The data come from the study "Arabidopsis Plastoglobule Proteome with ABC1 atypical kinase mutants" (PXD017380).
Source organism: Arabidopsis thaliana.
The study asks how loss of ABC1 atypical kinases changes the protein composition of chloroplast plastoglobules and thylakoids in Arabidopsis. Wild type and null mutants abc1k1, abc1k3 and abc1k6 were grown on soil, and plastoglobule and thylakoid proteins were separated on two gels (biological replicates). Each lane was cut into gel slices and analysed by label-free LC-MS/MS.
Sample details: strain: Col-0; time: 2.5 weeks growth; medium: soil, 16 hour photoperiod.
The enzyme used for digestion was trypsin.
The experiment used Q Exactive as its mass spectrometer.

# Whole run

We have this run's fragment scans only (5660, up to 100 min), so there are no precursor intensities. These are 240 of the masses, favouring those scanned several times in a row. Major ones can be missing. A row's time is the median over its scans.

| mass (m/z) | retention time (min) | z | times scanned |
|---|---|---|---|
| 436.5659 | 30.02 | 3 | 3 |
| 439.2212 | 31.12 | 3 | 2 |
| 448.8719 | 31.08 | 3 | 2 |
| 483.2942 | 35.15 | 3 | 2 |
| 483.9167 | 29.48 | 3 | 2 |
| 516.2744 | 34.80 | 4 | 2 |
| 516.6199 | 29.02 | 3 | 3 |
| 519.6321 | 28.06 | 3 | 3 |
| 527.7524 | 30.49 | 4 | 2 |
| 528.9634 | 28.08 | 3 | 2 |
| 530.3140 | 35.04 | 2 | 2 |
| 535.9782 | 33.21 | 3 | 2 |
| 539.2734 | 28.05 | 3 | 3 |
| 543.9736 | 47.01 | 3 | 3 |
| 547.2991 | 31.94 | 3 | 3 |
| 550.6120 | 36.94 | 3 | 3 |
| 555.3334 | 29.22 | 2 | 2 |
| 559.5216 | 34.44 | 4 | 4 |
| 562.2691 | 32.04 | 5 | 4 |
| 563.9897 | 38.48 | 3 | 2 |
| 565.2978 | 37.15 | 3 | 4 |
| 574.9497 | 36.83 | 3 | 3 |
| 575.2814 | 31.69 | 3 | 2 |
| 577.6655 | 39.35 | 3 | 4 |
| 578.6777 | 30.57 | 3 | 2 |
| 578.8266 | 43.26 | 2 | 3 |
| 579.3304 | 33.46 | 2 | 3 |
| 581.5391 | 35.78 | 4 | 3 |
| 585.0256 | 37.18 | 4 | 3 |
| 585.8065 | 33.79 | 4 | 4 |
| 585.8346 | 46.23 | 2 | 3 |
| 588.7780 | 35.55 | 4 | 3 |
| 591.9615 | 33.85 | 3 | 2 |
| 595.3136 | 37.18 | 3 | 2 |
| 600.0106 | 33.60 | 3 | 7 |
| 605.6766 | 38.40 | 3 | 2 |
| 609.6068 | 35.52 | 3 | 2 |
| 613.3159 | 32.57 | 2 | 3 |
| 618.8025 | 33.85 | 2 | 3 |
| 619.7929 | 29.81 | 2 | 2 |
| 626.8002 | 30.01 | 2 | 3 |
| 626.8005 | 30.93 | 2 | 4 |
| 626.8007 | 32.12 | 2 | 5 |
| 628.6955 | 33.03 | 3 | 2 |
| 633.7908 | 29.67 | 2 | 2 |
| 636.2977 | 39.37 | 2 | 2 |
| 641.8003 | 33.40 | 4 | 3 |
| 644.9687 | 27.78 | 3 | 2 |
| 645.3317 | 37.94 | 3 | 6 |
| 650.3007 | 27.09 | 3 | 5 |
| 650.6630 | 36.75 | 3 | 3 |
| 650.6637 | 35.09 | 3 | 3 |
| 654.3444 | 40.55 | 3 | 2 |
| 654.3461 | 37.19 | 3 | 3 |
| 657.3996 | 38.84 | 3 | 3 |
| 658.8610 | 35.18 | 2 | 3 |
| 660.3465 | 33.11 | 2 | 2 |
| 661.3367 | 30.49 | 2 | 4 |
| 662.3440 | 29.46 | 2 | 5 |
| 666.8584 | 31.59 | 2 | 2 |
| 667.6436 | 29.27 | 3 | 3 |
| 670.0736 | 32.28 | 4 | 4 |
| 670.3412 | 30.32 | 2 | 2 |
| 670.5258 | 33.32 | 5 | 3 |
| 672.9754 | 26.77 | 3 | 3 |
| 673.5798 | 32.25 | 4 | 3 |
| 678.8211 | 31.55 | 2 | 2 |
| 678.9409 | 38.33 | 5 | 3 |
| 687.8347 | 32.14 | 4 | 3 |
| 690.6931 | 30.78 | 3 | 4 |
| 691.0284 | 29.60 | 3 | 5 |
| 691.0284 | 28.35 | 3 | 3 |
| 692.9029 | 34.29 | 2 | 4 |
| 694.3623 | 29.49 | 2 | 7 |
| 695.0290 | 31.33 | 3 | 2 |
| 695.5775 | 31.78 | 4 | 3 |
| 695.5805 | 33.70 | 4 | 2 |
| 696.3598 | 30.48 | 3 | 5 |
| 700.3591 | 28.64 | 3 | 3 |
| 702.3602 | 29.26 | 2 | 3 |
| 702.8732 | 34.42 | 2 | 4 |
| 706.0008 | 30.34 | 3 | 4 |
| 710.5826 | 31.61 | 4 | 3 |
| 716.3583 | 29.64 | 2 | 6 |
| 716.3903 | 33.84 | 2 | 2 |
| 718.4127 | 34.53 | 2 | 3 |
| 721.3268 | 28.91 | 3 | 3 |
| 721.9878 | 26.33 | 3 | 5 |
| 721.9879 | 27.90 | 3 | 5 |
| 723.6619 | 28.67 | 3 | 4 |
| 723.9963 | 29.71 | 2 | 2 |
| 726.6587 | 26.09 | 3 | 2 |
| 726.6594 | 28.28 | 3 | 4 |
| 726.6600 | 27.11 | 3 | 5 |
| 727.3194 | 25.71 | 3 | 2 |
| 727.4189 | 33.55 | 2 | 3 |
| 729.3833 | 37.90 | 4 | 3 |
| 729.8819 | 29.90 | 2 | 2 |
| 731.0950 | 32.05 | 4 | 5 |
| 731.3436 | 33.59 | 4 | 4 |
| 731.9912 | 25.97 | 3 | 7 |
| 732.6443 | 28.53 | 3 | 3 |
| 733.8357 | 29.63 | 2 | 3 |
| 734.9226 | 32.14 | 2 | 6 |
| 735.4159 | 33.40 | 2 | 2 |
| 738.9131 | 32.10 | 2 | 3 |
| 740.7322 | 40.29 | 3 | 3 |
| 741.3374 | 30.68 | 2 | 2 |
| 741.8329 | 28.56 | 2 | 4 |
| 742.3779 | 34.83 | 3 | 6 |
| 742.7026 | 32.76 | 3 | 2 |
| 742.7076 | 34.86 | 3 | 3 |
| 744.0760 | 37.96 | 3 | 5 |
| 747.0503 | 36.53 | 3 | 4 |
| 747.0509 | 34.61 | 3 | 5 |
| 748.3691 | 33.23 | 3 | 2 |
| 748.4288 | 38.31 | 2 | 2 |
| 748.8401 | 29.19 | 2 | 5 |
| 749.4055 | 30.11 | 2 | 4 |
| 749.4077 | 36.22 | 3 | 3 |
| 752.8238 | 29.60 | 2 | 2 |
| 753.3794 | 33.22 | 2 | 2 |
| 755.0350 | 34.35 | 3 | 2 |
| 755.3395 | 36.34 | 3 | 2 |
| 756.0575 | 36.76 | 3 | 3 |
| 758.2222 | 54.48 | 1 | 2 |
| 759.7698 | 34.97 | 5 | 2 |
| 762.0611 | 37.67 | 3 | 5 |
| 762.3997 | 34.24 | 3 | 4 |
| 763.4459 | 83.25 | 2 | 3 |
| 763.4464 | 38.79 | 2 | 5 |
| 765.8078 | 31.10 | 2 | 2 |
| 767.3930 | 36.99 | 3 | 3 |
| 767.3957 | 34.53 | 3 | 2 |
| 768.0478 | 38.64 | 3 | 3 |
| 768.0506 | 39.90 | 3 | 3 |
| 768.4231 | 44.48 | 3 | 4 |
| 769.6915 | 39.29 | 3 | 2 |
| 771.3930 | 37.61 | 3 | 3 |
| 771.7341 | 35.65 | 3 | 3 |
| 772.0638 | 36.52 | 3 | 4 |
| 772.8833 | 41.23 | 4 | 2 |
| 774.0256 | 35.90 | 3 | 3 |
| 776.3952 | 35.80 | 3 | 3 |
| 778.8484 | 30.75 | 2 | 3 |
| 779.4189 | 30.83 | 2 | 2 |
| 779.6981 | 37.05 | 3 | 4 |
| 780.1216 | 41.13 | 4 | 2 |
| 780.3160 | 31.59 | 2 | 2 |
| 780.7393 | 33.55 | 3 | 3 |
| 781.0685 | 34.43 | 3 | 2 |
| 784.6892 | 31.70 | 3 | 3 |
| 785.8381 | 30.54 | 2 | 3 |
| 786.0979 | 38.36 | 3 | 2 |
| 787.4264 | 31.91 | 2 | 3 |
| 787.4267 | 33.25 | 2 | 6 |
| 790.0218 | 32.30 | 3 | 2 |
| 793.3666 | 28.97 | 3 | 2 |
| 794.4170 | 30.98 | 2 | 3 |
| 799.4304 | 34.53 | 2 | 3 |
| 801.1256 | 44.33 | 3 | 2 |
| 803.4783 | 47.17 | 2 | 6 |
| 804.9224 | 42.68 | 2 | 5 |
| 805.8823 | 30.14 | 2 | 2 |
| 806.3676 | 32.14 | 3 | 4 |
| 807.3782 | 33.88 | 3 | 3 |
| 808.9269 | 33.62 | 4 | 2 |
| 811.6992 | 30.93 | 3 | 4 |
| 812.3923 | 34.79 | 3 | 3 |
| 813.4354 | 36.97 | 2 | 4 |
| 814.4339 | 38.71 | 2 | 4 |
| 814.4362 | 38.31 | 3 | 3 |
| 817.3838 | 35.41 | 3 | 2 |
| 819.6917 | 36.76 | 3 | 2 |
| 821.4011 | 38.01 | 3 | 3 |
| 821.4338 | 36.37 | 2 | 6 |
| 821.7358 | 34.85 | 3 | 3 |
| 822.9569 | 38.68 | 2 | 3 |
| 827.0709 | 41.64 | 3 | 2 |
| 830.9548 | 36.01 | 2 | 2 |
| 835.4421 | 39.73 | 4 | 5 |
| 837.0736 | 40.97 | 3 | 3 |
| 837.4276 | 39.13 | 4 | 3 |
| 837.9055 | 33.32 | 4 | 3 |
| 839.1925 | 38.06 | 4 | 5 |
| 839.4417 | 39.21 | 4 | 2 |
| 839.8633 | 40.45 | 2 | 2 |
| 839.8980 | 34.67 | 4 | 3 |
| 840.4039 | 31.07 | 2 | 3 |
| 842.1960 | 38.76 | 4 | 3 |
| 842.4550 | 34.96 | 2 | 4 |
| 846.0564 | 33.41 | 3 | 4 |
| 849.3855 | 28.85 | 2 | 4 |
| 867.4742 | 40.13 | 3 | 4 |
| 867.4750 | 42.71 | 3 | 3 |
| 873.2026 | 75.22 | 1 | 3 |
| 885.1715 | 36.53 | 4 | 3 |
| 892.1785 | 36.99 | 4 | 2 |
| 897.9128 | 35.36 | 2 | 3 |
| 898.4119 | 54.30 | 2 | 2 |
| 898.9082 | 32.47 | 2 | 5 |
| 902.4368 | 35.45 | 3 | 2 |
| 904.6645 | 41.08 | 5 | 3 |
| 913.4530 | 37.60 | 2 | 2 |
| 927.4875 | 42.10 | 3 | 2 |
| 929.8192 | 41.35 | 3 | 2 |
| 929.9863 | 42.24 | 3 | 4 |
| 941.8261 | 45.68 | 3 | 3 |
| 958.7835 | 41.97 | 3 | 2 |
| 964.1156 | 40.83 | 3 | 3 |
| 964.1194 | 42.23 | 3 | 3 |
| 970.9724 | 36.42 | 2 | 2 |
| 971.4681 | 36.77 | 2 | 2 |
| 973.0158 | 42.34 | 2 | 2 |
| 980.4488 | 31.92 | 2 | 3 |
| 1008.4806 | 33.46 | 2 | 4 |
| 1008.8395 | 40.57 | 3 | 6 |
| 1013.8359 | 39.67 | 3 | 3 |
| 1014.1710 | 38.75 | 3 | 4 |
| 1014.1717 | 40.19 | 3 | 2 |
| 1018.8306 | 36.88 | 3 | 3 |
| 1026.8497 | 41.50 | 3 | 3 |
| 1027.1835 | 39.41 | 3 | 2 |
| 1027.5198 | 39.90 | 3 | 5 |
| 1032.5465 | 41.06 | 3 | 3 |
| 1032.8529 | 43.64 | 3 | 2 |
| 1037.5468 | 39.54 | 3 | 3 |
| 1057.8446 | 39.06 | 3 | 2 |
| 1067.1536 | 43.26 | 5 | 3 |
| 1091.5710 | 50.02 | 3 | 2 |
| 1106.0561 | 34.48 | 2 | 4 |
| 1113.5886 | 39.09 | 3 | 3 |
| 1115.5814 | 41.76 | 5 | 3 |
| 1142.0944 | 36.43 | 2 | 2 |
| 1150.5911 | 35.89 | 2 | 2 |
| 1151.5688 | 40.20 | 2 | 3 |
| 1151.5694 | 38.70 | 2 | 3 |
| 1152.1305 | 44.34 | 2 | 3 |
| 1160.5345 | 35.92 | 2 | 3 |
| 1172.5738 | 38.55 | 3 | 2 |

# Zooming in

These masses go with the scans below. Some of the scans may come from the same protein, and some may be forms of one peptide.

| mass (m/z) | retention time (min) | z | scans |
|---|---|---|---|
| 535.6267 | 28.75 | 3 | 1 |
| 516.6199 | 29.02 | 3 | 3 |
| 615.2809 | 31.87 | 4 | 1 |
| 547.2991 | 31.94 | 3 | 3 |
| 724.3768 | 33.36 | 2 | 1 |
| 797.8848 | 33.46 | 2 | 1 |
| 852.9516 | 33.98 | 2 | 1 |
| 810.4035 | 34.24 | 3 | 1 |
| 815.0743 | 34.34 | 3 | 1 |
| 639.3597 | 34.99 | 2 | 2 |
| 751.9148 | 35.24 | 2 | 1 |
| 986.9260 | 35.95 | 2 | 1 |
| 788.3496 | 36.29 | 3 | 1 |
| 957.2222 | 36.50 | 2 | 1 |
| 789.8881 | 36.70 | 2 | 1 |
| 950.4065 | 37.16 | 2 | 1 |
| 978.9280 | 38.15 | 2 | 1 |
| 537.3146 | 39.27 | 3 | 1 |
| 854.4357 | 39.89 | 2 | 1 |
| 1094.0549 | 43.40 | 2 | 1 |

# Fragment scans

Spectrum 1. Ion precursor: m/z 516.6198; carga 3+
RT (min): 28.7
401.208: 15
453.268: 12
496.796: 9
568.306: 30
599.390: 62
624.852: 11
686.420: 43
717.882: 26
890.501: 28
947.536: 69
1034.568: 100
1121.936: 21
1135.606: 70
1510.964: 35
Best hit: IGEITSGGFSPNLKK
Estimated probability: 99%
Not ruled out: -
Protein: Aminomethyltransferase, mitochondrial (GDCST, O65396)
Annotated peaks: y10 (1034.568), y11 (1135.606), y9 (947.536), y5 (599.390), y6 (686.420), y11++ (568.306), y8 (890.501), y14++ (717.882), y12++ (624.852)

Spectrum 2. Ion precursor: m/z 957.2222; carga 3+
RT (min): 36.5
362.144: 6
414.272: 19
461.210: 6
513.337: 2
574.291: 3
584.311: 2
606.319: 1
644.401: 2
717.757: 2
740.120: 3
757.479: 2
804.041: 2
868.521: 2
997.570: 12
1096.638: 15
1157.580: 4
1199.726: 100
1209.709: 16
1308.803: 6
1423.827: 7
Best hit: none found

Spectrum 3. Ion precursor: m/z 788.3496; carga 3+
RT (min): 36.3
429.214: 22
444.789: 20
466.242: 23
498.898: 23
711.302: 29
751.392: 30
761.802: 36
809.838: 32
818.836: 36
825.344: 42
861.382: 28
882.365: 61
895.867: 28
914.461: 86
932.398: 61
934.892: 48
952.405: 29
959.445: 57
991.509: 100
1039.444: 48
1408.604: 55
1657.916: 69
Best hit: no reliable match

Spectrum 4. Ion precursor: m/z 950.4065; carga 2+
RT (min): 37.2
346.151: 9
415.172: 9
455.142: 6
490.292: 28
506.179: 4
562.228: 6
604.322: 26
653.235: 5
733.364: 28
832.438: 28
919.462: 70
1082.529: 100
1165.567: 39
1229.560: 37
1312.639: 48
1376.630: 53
Best hit: ESFC[Carbamidomethyl]FM[Oxidation]YSVENPAFR
Estimated probability: 99%
Not ruled out: -
Protein: Tocopherol cyclase, chloroplastic (VTE1, Q94FY7)
Annotated peaks: y9 (1082.529), y8 (919.462), y11 (1376.630), y11-CH4SO (1312.639), y10-CH4SO (1165.567), y10 (1229.560), y7 (832.438), y6 (733.364), y5 (604.322), int C[Carbamidomethyl]FM[Oxidation] (455.142), b5-H2O (653.235)

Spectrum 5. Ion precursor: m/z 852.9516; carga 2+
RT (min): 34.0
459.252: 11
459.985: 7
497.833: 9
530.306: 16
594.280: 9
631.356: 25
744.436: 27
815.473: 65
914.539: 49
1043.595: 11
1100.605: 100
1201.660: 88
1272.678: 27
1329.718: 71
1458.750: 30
Best hit: VFEGATGEVALTAGGGLR
Estimated probability: 99%
Not ruled out: -
Protein: Tocopherol cyclase, chloroplastic (VTE1, Q94FY7)
Annotated peaks: y12 (1100.605), y13 (1201.660), y15 (1329.718), y9 (815.473), y10 (914.539), y16 (1458.750), y8 (744.436), y14 (1272.678), y7 (631.356), y6 (530.306), y11 (1043.595)

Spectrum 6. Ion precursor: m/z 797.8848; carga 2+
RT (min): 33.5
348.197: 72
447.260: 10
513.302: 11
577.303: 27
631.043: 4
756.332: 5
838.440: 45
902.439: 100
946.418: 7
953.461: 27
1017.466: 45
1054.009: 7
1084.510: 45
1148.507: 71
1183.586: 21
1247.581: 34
Best hit: SFLVMDPNNPM[Oxidation]SVK
Estimated probability: 90%
Not ruled out: -
Protein: ATPase GET3D, chloroplastic (GET3D, Q6DYE4)
Annotated peaks: y8 (902.439), y10 (1148.507), y8-CH4SO (838.440), y10-CH4SO (1084.510), y9 (1017.466), y11 (1247.581), y5 (577.303), y5-CH4SO (513.302), b4 (447.260)

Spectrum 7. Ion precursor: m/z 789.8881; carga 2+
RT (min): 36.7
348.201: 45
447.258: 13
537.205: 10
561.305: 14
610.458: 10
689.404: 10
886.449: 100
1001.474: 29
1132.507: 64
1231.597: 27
Compared with scan 6, this peptide measures about 15.99 Da lighter. The peaks in common include that scan's b4. Shifted by that mass: that scan's y5 to 561.305, y8 to 886.449, y9 to 1001.474, y10 to 1132.507, y11 to 1231.597.
Best hit: SFLVMDPNNPMSVK
Estimated probability: 90%
Not ruled out: -
Protein: ATPase GET3D, chloroplastic (GET3D, Q6DYE4)
Annotated peaks: y8 (886.449), y10 (1132.507), y9 (1001.474), y11 (1231.597), y5 (561.305), b4 (447.258)

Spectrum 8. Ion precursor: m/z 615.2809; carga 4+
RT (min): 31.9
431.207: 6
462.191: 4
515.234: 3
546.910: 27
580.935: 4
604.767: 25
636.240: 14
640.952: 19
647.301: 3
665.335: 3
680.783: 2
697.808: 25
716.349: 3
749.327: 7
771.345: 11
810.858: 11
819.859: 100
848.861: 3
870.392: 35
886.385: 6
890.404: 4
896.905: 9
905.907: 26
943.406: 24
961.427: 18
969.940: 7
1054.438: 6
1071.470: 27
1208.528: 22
Best hit: VSEGFQATPFWHQGHIC[Propionamide]DDGR
Estimated probability: 90%
Not ruled out: -
Protein: Tocopherol cyclase, chloroplastic (VTE1, Q94FY7)
Annotated peaks: y13++ (819.859), y14++ (870.392), y13+++ (546.910), y9 (1071.470), y15++ (905.907), y11++ (697.808), y10++ (604.767), y8 (943.406), y10 (1208.528), y16-NH3++ (961.427), y5 (636.240), y13-H2O++ (810.858), y12++ (771.345), y15-H2O++ (896.905), y16++ (969.940), y6 (749.327), y9-NH3 (1054.438), y7 (886.385), int PFW (431.207), y4 (462.191)

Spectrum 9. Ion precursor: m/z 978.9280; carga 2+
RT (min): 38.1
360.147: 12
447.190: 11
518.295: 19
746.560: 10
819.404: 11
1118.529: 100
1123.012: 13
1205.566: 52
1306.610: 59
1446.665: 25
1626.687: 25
Best hit: SPFDGM[Oxidation]TSPAMWDTLER
Estimated probability: 90%
Not ruled out: -
Protein: ATPase GET3D, chloroplastic (GET3D, Q6DYE4)
Annotated peaks: y9 (1118.529), y11 (1306.610), y10 (1205.566), y13-CH4SO (1446.665), y4 (518.295), y6 (819.404), b4 (447.190)

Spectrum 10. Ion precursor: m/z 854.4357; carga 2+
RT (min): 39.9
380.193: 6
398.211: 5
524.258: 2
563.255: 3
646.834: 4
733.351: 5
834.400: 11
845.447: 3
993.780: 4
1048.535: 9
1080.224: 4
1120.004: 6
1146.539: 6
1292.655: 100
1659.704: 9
Best hit: ASASVPFTITGLDWDK
Estimated probability: 90%
Not ruled out: -
Protein: ATPase GET3D, chloroplastic (GET3D, Q6DYE4)
Annotated peaks: y11 (1292.655), y7 (834.400), y9 (1048.535), b5-H2O (398.211), y6 (733.351), y11++ (646.834), y4 (563.255)

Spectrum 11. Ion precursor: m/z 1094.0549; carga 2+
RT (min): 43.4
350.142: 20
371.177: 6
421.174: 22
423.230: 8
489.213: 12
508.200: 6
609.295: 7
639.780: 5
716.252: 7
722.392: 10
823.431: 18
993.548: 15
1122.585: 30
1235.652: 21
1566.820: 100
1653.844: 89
Best hit: YDAAISPSFIEGLTLEGPIGH
Estimated probability: 99%
Not ruled out: -
Protein: Alternative NAD(P)H-ubiquinone oxidoreductase C1, chloroplastic/mitochondrial (NDC1, Q8GXR9)
Annotated peaks: y15 (1566.820), y16 (1653.844), y11 (1122.585), b4 (421.174), y12 (1235.652), b3 (350.142), y8 (823.431), y10 (993.548), y7 (722.392), y4 (423.230), y6 (609.295)

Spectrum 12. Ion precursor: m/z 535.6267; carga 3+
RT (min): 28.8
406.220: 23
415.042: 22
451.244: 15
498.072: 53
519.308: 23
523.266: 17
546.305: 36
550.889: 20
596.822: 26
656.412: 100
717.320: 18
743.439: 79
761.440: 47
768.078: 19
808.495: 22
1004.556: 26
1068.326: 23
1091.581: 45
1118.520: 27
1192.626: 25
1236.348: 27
Best hit: IGEITSGGFSPNLK[Carbamidomethyl]K
Estimated probability: 35%
Not ruled out: none of these, 65%
Protein: Aminomethyltransferase, mitochondrial (GDCST, O65396), if the peptide is right
Annotated peaks: y5 (656.412), y6 (743.439), y10 (1091.581), y10++ (546.305), y11++ (596.822), y9 (1004.556), y11 (1192.626)

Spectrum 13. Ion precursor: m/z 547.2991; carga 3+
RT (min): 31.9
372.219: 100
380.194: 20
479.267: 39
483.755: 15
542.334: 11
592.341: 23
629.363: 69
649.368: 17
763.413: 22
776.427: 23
Best hit: HELVLGNTFSAVPGAK
Estimated probability: 99%
Not ruled out: -
Protein: Tocopherol cyclase, chloroplastic (VTE1, Q94FY7)
Annotated peaks: y4 (372.219), y7 (629.363), b4 (479.267), y8 (776.427), b5 (592.341), b7 (763.413), b3 (380.194), b6 (649.368), y6 (542.334)

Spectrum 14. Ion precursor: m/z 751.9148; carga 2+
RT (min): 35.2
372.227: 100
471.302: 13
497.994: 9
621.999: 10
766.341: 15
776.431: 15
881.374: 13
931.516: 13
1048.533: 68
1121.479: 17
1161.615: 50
Best hit: ELVLGNTFSAVPGAK
Estimated probability: 90%
Not ruled out: -
Protein: Tocopherol cyclase, chloroplastic (VTE1, Q94FY7)
Annotated peaks: y4 (372.227), y11 (1048.533), y12 (1161.615), y8 (776.431)

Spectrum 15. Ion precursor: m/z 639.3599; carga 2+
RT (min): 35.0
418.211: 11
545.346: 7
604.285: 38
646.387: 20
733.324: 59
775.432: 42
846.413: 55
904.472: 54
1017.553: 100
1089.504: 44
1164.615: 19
Best hit: IFLEETSLVAR
Estimated probability: 99%
Not ruled out: -
Protein: Lycopene beta cyclase, chloroplastic (LCY1, Q38933)
Annotated peaks: y9 (1017.553), y8 (904.472), y7 (775.432), y6 (646.387), y10 (1164.615), y5 (545.346)

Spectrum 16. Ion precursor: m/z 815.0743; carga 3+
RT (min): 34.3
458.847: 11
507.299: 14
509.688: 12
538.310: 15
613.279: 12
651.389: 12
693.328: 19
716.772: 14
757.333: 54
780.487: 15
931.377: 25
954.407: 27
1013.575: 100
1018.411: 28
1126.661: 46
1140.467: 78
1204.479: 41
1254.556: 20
Best hit: AYLKPVLGGNIIDASC[Propionamide]GSGM[Oxidation]FSR
Estimated probability: 40%
Not ruled out: none of these, 60%
Protein: Uncharacterized methyltransferase At1g78140, chloroplastic (At1g78140, Q8LBV4), if the peptide is right
Annotated peaks: b10 (1013.575), y7 (757.333), b11 (1126.661), y11 (1204.479), y9 (1018.411), y9-CH4SO (954.407), y8 (931.377), b10++ (507.299), y5 (613.279)

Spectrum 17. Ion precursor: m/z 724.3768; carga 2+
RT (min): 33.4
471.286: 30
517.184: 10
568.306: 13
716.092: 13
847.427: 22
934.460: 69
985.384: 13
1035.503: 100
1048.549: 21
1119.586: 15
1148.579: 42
Best hit: IGEITSGGFS[Formyl]PNLK
Estimated probability: 35%
Not ruled out: none of these, 65%
Protein: Aminomethyltransferase, mitochondrial (GDCST, O65396), if the peptide is right
Annotated peaks: y10 (1035.503), y9 (934.460), y11 (1148.579), y4 (471.286), y8 (847.427), y5-H2O (568.306)

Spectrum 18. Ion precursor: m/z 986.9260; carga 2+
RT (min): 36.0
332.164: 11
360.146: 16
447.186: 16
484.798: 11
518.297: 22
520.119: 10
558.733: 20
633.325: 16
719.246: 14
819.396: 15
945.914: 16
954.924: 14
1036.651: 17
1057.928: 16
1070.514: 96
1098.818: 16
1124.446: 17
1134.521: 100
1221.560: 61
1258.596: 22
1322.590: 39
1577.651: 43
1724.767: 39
Against scan 9, this peptide measures about 16.00 Da heavier. Recurring here: scan 9's b4, y4 and y6. Moved by the same mass: that scan's y9 to 1134.521, y10 to 1221.560, y11 to 1322.590.
Best hit: SPFDGM[Oxidation]TSPAM[Oxidation]WDTLER
Estimated probability: 99%
Not ruled out: -
Protein: ATPase GET3D, chloroplastic (GET3D, Q6DYE4)
Annotated peaks: y9 (1134.521), y10 (1221.560), y15-CH4SO (1724.767), y11 (1322.590), y4 (518.297), b4 (447.186), y5 (633.325), y6 (819.396), parent-CH4SO++ (954.924), b3 (332.164)

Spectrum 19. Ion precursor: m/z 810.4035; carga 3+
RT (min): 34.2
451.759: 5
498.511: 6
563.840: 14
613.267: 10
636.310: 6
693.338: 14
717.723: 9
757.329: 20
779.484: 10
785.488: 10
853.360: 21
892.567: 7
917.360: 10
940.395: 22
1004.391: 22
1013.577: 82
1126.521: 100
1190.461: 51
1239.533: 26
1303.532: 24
Best hit: AYLKPVLGGNIIDASC[Carbamidomethyl]GSGM[Oxidation]FSR
Estimated probability: 90%
Not ruled out: -
Protein: Uncharacterized methyltransferase At1g78140, chloroplastic (At1g78140, Q8LBV4)
Annotated peaks: b10 (1013.577), y11 (1190.461), y12-CH4SO (1239.533), y12 (1303.532), y9-CH4SO (940.395), y9 (1004.391), y8-CH4SO (853.360), y7 (757.329), b11++ (563.840), y8 (917.360), y5 (613.267), b7 (785.488), y6-CH4SO (636.310)

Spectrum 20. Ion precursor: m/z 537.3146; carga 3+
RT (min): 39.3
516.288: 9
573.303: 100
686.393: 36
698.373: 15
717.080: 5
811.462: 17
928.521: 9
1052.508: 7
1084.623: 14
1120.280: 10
Best hit: VLAIEGVELIGINNR
Estimated probability: 90%
Not ruled out: -
Protein: indole-3-glycerol-phosphate synthase (MIF21.11, Q9LUB2)
Annotated peaks: y5 (573.303), y6 (686.393), b8 (811.462), y10 (1084.623), y4 (516.288), y8 (928.521)

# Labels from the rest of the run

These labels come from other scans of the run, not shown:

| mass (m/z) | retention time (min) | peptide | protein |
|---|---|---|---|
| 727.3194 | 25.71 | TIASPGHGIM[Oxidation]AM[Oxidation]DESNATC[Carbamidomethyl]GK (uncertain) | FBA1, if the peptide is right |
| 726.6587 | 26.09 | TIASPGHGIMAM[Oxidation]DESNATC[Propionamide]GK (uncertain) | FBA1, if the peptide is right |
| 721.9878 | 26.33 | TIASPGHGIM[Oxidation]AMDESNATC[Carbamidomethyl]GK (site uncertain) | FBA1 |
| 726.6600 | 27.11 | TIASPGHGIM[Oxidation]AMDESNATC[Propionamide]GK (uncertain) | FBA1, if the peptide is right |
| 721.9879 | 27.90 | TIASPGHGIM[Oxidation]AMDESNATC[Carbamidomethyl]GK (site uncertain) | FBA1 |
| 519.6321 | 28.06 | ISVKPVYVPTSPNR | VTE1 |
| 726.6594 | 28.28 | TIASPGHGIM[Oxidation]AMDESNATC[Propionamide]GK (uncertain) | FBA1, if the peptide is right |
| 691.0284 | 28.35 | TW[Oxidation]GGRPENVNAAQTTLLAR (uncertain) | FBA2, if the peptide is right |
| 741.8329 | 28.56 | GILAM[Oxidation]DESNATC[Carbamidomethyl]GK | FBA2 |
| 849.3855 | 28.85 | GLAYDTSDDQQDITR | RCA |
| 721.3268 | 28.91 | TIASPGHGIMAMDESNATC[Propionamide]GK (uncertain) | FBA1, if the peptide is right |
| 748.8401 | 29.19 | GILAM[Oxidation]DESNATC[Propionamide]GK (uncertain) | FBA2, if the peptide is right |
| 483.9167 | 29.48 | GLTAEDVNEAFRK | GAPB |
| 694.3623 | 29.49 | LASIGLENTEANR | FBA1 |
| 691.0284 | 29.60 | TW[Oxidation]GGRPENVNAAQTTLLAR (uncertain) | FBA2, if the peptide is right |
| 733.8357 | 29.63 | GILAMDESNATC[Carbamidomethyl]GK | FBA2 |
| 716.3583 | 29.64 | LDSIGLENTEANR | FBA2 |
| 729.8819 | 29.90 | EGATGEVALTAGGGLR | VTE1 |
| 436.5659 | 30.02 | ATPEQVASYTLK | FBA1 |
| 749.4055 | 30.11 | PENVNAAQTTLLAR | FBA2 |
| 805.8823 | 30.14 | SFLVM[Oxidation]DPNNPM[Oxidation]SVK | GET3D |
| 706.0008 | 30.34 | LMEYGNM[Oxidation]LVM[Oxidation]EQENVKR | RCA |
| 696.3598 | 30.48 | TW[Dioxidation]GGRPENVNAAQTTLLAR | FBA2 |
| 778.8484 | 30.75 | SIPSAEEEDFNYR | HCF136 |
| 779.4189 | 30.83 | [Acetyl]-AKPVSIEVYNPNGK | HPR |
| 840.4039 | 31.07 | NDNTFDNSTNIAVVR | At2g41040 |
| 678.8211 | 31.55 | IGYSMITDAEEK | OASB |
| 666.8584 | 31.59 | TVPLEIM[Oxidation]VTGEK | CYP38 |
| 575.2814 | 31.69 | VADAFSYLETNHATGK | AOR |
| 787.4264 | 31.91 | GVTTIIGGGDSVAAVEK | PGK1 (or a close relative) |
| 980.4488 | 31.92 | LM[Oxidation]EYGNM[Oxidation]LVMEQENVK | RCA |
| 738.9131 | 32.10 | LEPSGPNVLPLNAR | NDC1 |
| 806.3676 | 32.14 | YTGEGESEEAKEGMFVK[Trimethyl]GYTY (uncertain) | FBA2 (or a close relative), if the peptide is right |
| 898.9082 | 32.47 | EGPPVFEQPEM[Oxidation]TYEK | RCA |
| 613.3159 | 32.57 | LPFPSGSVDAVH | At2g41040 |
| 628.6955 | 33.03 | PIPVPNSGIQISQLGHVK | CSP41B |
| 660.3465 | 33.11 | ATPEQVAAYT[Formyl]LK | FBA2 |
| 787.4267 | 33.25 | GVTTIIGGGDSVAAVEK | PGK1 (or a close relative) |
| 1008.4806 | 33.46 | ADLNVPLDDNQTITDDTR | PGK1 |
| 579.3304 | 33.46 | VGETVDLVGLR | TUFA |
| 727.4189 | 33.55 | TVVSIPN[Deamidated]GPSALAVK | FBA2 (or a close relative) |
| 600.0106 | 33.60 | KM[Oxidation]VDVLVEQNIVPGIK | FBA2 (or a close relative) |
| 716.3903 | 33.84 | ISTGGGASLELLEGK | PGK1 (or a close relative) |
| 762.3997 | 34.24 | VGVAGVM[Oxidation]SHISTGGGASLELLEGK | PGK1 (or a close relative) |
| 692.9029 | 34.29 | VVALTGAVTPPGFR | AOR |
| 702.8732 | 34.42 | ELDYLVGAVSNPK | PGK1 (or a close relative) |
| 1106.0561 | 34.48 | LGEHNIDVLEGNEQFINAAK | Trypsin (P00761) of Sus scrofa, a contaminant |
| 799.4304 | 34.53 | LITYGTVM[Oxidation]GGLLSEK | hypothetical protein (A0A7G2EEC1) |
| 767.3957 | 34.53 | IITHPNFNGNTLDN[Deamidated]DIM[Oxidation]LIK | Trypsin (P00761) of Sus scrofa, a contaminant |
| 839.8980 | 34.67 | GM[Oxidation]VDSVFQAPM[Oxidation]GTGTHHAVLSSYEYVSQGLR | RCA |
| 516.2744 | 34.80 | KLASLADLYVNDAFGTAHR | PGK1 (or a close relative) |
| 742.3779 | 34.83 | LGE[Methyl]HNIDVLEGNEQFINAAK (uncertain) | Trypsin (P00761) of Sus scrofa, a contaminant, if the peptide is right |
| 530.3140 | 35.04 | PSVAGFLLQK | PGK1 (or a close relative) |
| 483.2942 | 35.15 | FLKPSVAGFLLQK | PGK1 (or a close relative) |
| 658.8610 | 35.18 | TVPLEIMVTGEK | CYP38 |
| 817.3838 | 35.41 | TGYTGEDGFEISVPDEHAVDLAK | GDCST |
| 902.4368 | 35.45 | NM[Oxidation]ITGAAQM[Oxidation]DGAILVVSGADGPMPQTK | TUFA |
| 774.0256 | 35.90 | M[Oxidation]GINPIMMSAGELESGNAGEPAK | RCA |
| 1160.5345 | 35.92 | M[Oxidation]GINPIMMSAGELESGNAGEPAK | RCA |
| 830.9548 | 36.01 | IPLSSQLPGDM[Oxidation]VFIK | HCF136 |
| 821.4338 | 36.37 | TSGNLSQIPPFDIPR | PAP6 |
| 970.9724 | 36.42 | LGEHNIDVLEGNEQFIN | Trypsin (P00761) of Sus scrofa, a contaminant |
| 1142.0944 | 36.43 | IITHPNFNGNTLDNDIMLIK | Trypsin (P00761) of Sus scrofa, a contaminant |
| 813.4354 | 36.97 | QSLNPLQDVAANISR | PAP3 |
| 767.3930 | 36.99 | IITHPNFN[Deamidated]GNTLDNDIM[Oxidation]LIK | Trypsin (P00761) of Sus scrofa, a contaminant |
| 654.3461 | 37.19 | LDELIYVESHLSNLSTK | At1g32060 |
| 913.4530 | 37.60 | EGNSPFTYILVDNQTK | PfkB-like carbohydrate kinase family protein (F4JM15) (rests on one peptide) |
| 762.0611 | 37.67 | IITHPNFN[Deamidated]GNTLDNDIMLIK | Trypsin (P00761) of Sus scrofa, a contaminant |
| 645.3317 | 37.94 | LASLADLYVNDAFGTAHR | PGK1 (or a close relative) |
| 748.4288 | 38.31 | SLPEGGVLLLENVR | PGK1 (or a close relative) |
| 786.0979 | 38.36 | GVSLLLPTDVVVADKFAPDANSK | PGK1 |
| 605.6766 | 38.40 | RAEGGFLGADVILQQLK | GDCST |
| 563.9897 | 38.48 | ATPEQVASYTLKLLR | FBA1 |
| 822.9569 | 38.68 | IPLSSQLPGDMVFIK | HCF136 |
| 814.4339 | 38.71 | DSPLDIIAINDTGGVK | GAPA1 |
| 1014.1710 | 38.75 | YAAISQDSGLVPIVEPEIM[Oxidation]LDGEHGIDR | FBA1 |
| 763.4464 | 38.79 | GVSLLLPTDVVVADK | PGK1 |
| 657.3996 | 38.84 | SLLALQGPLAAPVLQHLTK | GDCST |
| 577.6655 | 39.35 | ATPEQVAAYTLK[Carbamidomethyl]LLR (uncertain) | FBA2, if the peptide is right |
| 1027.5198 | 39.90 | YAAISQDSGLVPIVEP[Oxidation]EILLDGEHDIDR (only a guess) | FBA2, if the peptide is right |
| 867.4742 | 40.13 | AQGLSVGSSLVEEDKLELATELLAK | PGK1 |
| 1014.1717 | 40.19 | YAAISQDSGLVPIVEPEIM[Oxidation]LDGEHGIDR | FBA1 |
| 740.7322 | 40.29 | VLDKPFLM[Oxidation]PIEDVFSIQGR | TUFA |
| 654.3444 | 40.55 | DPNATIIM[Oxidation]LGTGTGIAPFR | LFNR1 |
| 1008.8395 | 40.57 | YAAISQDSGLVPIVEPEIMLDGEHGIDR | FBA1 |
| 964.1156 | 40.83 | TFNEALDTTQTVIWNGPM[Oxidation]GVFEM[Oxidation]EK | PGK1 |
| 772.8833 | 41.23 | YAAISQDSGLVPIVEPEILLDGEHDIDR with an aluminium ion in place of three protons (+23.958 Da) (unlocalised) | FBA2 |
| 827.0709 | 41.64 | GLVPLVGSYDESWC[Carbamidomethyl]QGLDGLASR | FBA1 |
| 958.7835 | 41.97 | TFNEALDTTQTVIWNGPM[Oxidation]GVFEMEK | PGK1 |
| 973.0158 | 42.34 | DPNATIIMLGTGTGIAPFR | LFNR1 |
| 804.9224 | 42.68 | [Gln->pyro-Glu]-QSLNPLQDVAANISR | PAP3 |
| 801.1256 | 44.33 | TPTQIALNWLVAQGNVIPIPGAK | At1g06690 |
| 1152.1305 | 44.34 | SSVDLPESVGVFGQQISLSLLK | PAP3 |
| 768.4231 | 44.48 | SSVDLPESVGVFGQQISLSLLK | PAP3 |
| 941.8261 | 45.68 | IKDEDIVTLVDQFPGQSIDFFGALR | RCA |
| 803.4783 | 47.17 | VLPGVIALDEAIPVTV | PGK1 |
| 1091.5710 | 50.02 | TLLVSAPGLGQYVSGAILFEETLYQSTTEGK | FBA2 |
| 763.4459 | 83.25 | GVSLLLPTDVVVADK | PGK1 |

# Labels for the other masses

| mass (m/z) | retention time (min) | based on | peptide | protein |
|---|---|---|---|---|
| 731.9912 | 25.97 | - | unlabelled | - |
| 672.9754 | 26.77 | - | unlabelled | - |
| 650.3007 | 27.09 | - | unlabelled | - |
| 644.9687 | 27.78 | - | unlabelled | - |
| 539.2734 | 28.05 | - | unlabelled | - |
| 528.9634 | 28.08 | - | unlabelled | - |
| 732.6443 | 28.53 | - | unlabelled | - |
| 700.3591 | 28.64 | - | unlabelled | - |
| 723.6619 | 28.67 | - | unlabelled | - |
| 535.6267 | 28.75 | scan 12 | IGEITSGGFSPNLK[Carbamidomethyl]K (only a guess) | GDCST, if the peptide is right |
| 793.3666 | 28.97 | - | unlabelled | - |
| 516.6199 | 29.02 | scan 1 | IGEITSGGFSPNLKK | GDCST |
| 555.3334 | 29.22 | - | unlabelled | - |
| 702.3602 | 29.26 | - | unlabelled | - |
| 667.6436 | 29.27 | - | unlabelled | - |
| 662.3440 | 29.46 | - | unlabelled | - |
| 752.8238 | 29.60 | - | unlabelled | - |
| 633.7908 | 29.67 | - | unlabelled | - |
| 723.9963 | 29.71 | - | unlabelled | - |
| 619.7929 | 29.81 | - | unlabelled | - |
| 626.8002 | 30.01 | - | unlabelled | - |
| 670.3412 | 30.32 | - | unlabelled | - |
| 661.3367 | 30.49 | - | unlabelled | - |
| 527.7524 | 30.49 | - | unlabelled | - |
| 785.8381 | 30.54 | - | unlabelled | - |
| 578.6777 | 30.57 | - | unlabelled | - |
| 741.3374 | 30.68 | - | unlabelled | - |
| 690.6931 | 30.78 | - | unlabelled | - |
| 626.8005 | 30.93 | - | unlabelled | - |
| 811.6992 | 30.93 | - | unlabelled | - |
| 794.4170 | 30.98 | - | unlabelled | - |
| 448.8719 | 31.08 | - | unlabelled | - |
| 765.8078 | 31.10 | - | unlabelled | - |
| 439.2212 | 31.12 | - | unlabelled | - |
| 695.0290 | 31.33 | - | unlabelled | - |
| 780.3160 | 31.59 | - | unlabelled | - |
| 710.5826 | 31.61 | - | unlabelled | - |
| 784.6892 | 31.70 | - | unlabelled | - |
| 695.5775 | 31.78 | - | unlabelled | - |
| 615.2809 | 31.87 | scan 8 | VSEGFQATPFWHQGHIC[Propionamide]DDGR | VTE1 |
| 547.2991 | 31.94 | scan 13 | HELVLGNTFSAVPGAK | VTE1 |
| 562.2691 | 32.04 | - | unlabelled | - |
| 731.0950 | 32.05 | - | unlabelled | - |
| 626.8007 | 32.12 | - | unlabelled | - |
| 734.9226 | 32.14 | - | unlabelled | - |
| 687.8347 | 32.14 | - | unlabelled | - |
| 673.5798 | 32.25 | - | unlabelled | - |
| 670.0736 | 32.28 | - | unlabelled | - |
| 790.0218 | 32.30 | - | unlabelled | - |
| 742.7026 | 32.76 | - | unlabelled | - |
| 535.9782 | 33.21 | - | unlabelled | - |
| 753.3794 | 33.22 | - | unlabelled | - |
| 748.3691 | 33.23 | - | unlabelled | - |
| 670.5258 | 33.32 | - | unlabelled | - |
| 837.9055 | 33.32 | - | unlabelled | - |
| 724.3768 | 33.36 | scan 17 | IGEITSGGFS[Formyl]PNLK (only a guess) | GDCST, if the peptide is right |
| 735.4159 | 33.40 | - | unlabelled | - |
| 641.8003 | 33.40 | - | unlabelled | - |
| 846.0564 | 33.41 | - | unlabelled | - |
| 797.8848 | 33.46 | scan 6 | SFLVMDPNNPM[Oxidation]SVK | GET3D |
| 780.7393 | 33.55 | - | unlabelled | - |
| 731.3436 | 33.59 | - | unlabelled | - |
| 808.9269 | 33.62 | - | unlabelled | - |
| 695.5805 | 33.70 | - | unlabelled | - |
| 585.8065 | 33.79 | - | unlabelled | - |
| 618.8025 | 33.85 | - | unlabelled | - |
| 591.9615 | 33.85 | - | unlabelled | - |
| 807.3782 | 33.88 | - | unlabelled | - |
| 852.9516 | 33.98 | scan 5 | VFEGATGEVALTAGGGLR | VTE1 |
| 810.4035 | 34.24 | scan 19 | AYLKPVLGGNIIDASC[Carbamidomethyl]GSGM[Oxidation]FSR | At1g78140 |
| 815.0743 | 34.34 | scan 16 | AYLKPVLGGNIIDASC[Propionamide]GSGM[Oxidation]FSR (only a guess) | At1g78140, if the peptide is right |
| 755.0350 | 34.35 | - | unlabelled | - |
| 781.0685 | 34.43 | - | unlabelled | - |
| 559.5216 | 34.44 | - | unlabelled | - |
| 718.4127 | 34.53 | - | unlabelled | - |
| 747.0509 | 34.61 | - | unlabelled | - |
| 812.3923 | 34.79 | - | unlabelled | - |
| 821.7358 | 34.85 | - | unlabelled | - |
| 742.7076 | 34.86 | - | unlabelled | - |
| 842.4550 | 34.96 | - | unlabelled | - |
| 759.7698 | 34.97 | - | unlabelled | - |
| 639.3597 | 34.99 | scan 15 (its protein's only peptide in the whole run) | IFLEETSLVAR | LCY1 (rests on one peptide) |
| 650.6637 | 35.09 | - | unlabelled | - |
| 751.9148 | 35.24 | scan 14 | ELVLGNTFSAVPGAK | VTE1 |
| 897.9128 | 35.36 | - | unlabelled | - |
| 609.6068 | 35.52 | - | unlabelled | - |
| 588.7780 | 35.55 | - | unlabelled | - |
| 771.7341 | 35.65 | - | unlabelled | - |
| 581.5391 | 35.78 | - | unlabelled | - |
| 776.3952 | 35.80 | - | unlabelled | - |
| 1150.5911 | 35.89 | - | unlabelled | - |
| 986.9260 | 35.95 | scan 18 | SPFDGM[Oxidation]TSPAM[Oxidation]WDTLER | GET3D |
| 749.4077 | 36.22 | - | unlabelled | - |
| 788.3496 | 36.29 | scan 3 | unlabelled | - |
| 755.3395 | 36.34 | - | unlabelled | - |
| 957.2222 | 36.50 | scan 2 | unlabelled | - |
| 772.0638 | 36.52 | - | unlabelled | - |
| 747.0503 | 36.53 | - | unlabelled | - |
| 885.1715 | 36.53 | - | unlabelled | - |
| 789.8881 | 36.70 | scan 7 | SFLVMDPNNPMSVK | GET3D |
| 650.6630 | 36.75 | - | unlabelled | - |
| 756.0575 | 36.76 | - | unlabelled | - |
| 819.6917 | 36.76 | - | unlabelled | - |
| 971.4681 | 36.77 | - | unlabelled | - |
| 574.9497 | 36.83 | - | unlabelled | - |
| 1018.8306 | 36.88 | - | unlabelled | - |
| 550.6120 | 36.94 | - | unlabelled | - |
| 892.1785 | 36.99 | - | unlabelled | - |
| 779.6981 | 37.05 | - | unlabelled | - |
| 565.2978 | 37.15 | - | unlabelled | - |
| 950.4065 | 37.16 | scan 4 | ESFC[Carbamidomethyl]FM[Oxidation]YSVENPAFR | VTE1 |
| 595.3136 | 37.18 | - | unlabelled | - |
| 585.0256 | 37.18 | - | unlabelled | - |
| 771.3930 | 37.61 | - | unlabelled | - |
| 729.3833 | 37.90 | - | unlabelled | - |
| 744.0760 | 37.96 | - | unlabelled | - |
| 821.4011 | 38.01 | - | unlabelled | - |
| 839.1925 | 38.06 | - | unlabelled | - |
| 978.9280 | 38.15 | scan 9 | SPFDGM[Oxidation]TSPAMWDTLER | GET3D |
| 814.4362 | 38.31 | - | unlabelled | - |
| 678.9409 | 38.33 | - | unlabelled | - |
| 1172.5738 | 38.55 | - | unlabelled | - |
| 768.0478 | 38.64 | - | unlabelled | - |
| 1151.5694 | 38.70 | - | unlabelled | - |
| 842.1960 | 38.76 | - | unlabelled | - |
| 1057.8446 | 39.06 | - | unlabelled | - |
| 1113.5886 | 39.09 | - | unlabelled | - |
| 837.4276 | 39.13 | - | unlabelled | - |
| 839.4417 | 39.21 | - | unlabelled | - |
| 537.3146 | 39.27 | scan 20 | VLAIEGVELIGINNR | MIF21.11 |
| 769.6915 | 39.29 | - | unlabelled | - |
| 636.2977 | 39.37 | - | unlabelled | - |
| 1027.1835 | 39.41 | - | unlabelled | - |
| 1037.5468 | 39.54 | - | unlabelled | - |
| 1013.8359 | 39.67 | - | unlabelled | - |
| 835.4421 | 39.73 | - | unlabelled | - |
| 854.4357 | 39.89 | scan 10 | ASASVPFTITGLDWDK | GET3D |
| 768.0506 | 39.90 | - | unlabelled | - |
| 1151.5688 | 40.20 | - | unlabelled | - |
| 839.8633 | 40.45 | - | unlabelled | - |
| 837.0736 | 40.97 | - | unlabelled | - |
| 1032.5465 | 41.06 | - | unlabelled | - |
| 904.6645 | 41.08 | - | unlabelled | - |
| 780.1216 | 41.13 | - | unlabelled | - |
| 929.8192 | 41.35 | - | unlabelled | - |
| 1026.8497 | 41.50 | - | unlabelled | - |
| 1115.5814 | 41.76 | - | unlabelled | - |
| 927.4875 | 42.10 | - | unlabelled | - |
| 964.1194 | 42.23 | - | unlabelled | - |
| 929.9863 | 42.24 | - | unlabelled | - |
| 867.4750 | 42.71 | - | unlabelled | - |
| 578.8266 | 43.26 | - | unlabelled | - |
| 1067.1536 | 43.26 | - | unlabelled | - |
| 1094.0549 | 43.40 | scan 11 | YDAAISPSFIEGLTLEGPIGH | NDC1 |
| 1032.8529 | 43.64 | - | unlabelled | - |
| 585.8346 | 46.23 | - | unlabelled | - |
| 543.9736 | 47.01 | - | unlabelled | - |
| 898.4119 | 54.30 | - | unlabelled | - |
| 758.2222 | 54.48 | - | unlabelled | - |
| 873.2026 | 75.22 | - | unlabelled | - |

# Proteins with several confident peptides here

- Scans 4, 5, 8, 13 and 14: 5 peptides of Tocopherol cyclase, chloroplastic (VTE1, Q94FY7). These scans cover residues 106-120, 165-180, 195-215 and 309-326 of its 488 residues.
- Scans 6, 7, 9, 10 and 18: 3 peptides of ATPase GET3D, chloroplastic (GET3D, Q6DYE4). These scans cover residues 256-272, 289-302 and 344-359 of its 455 residues.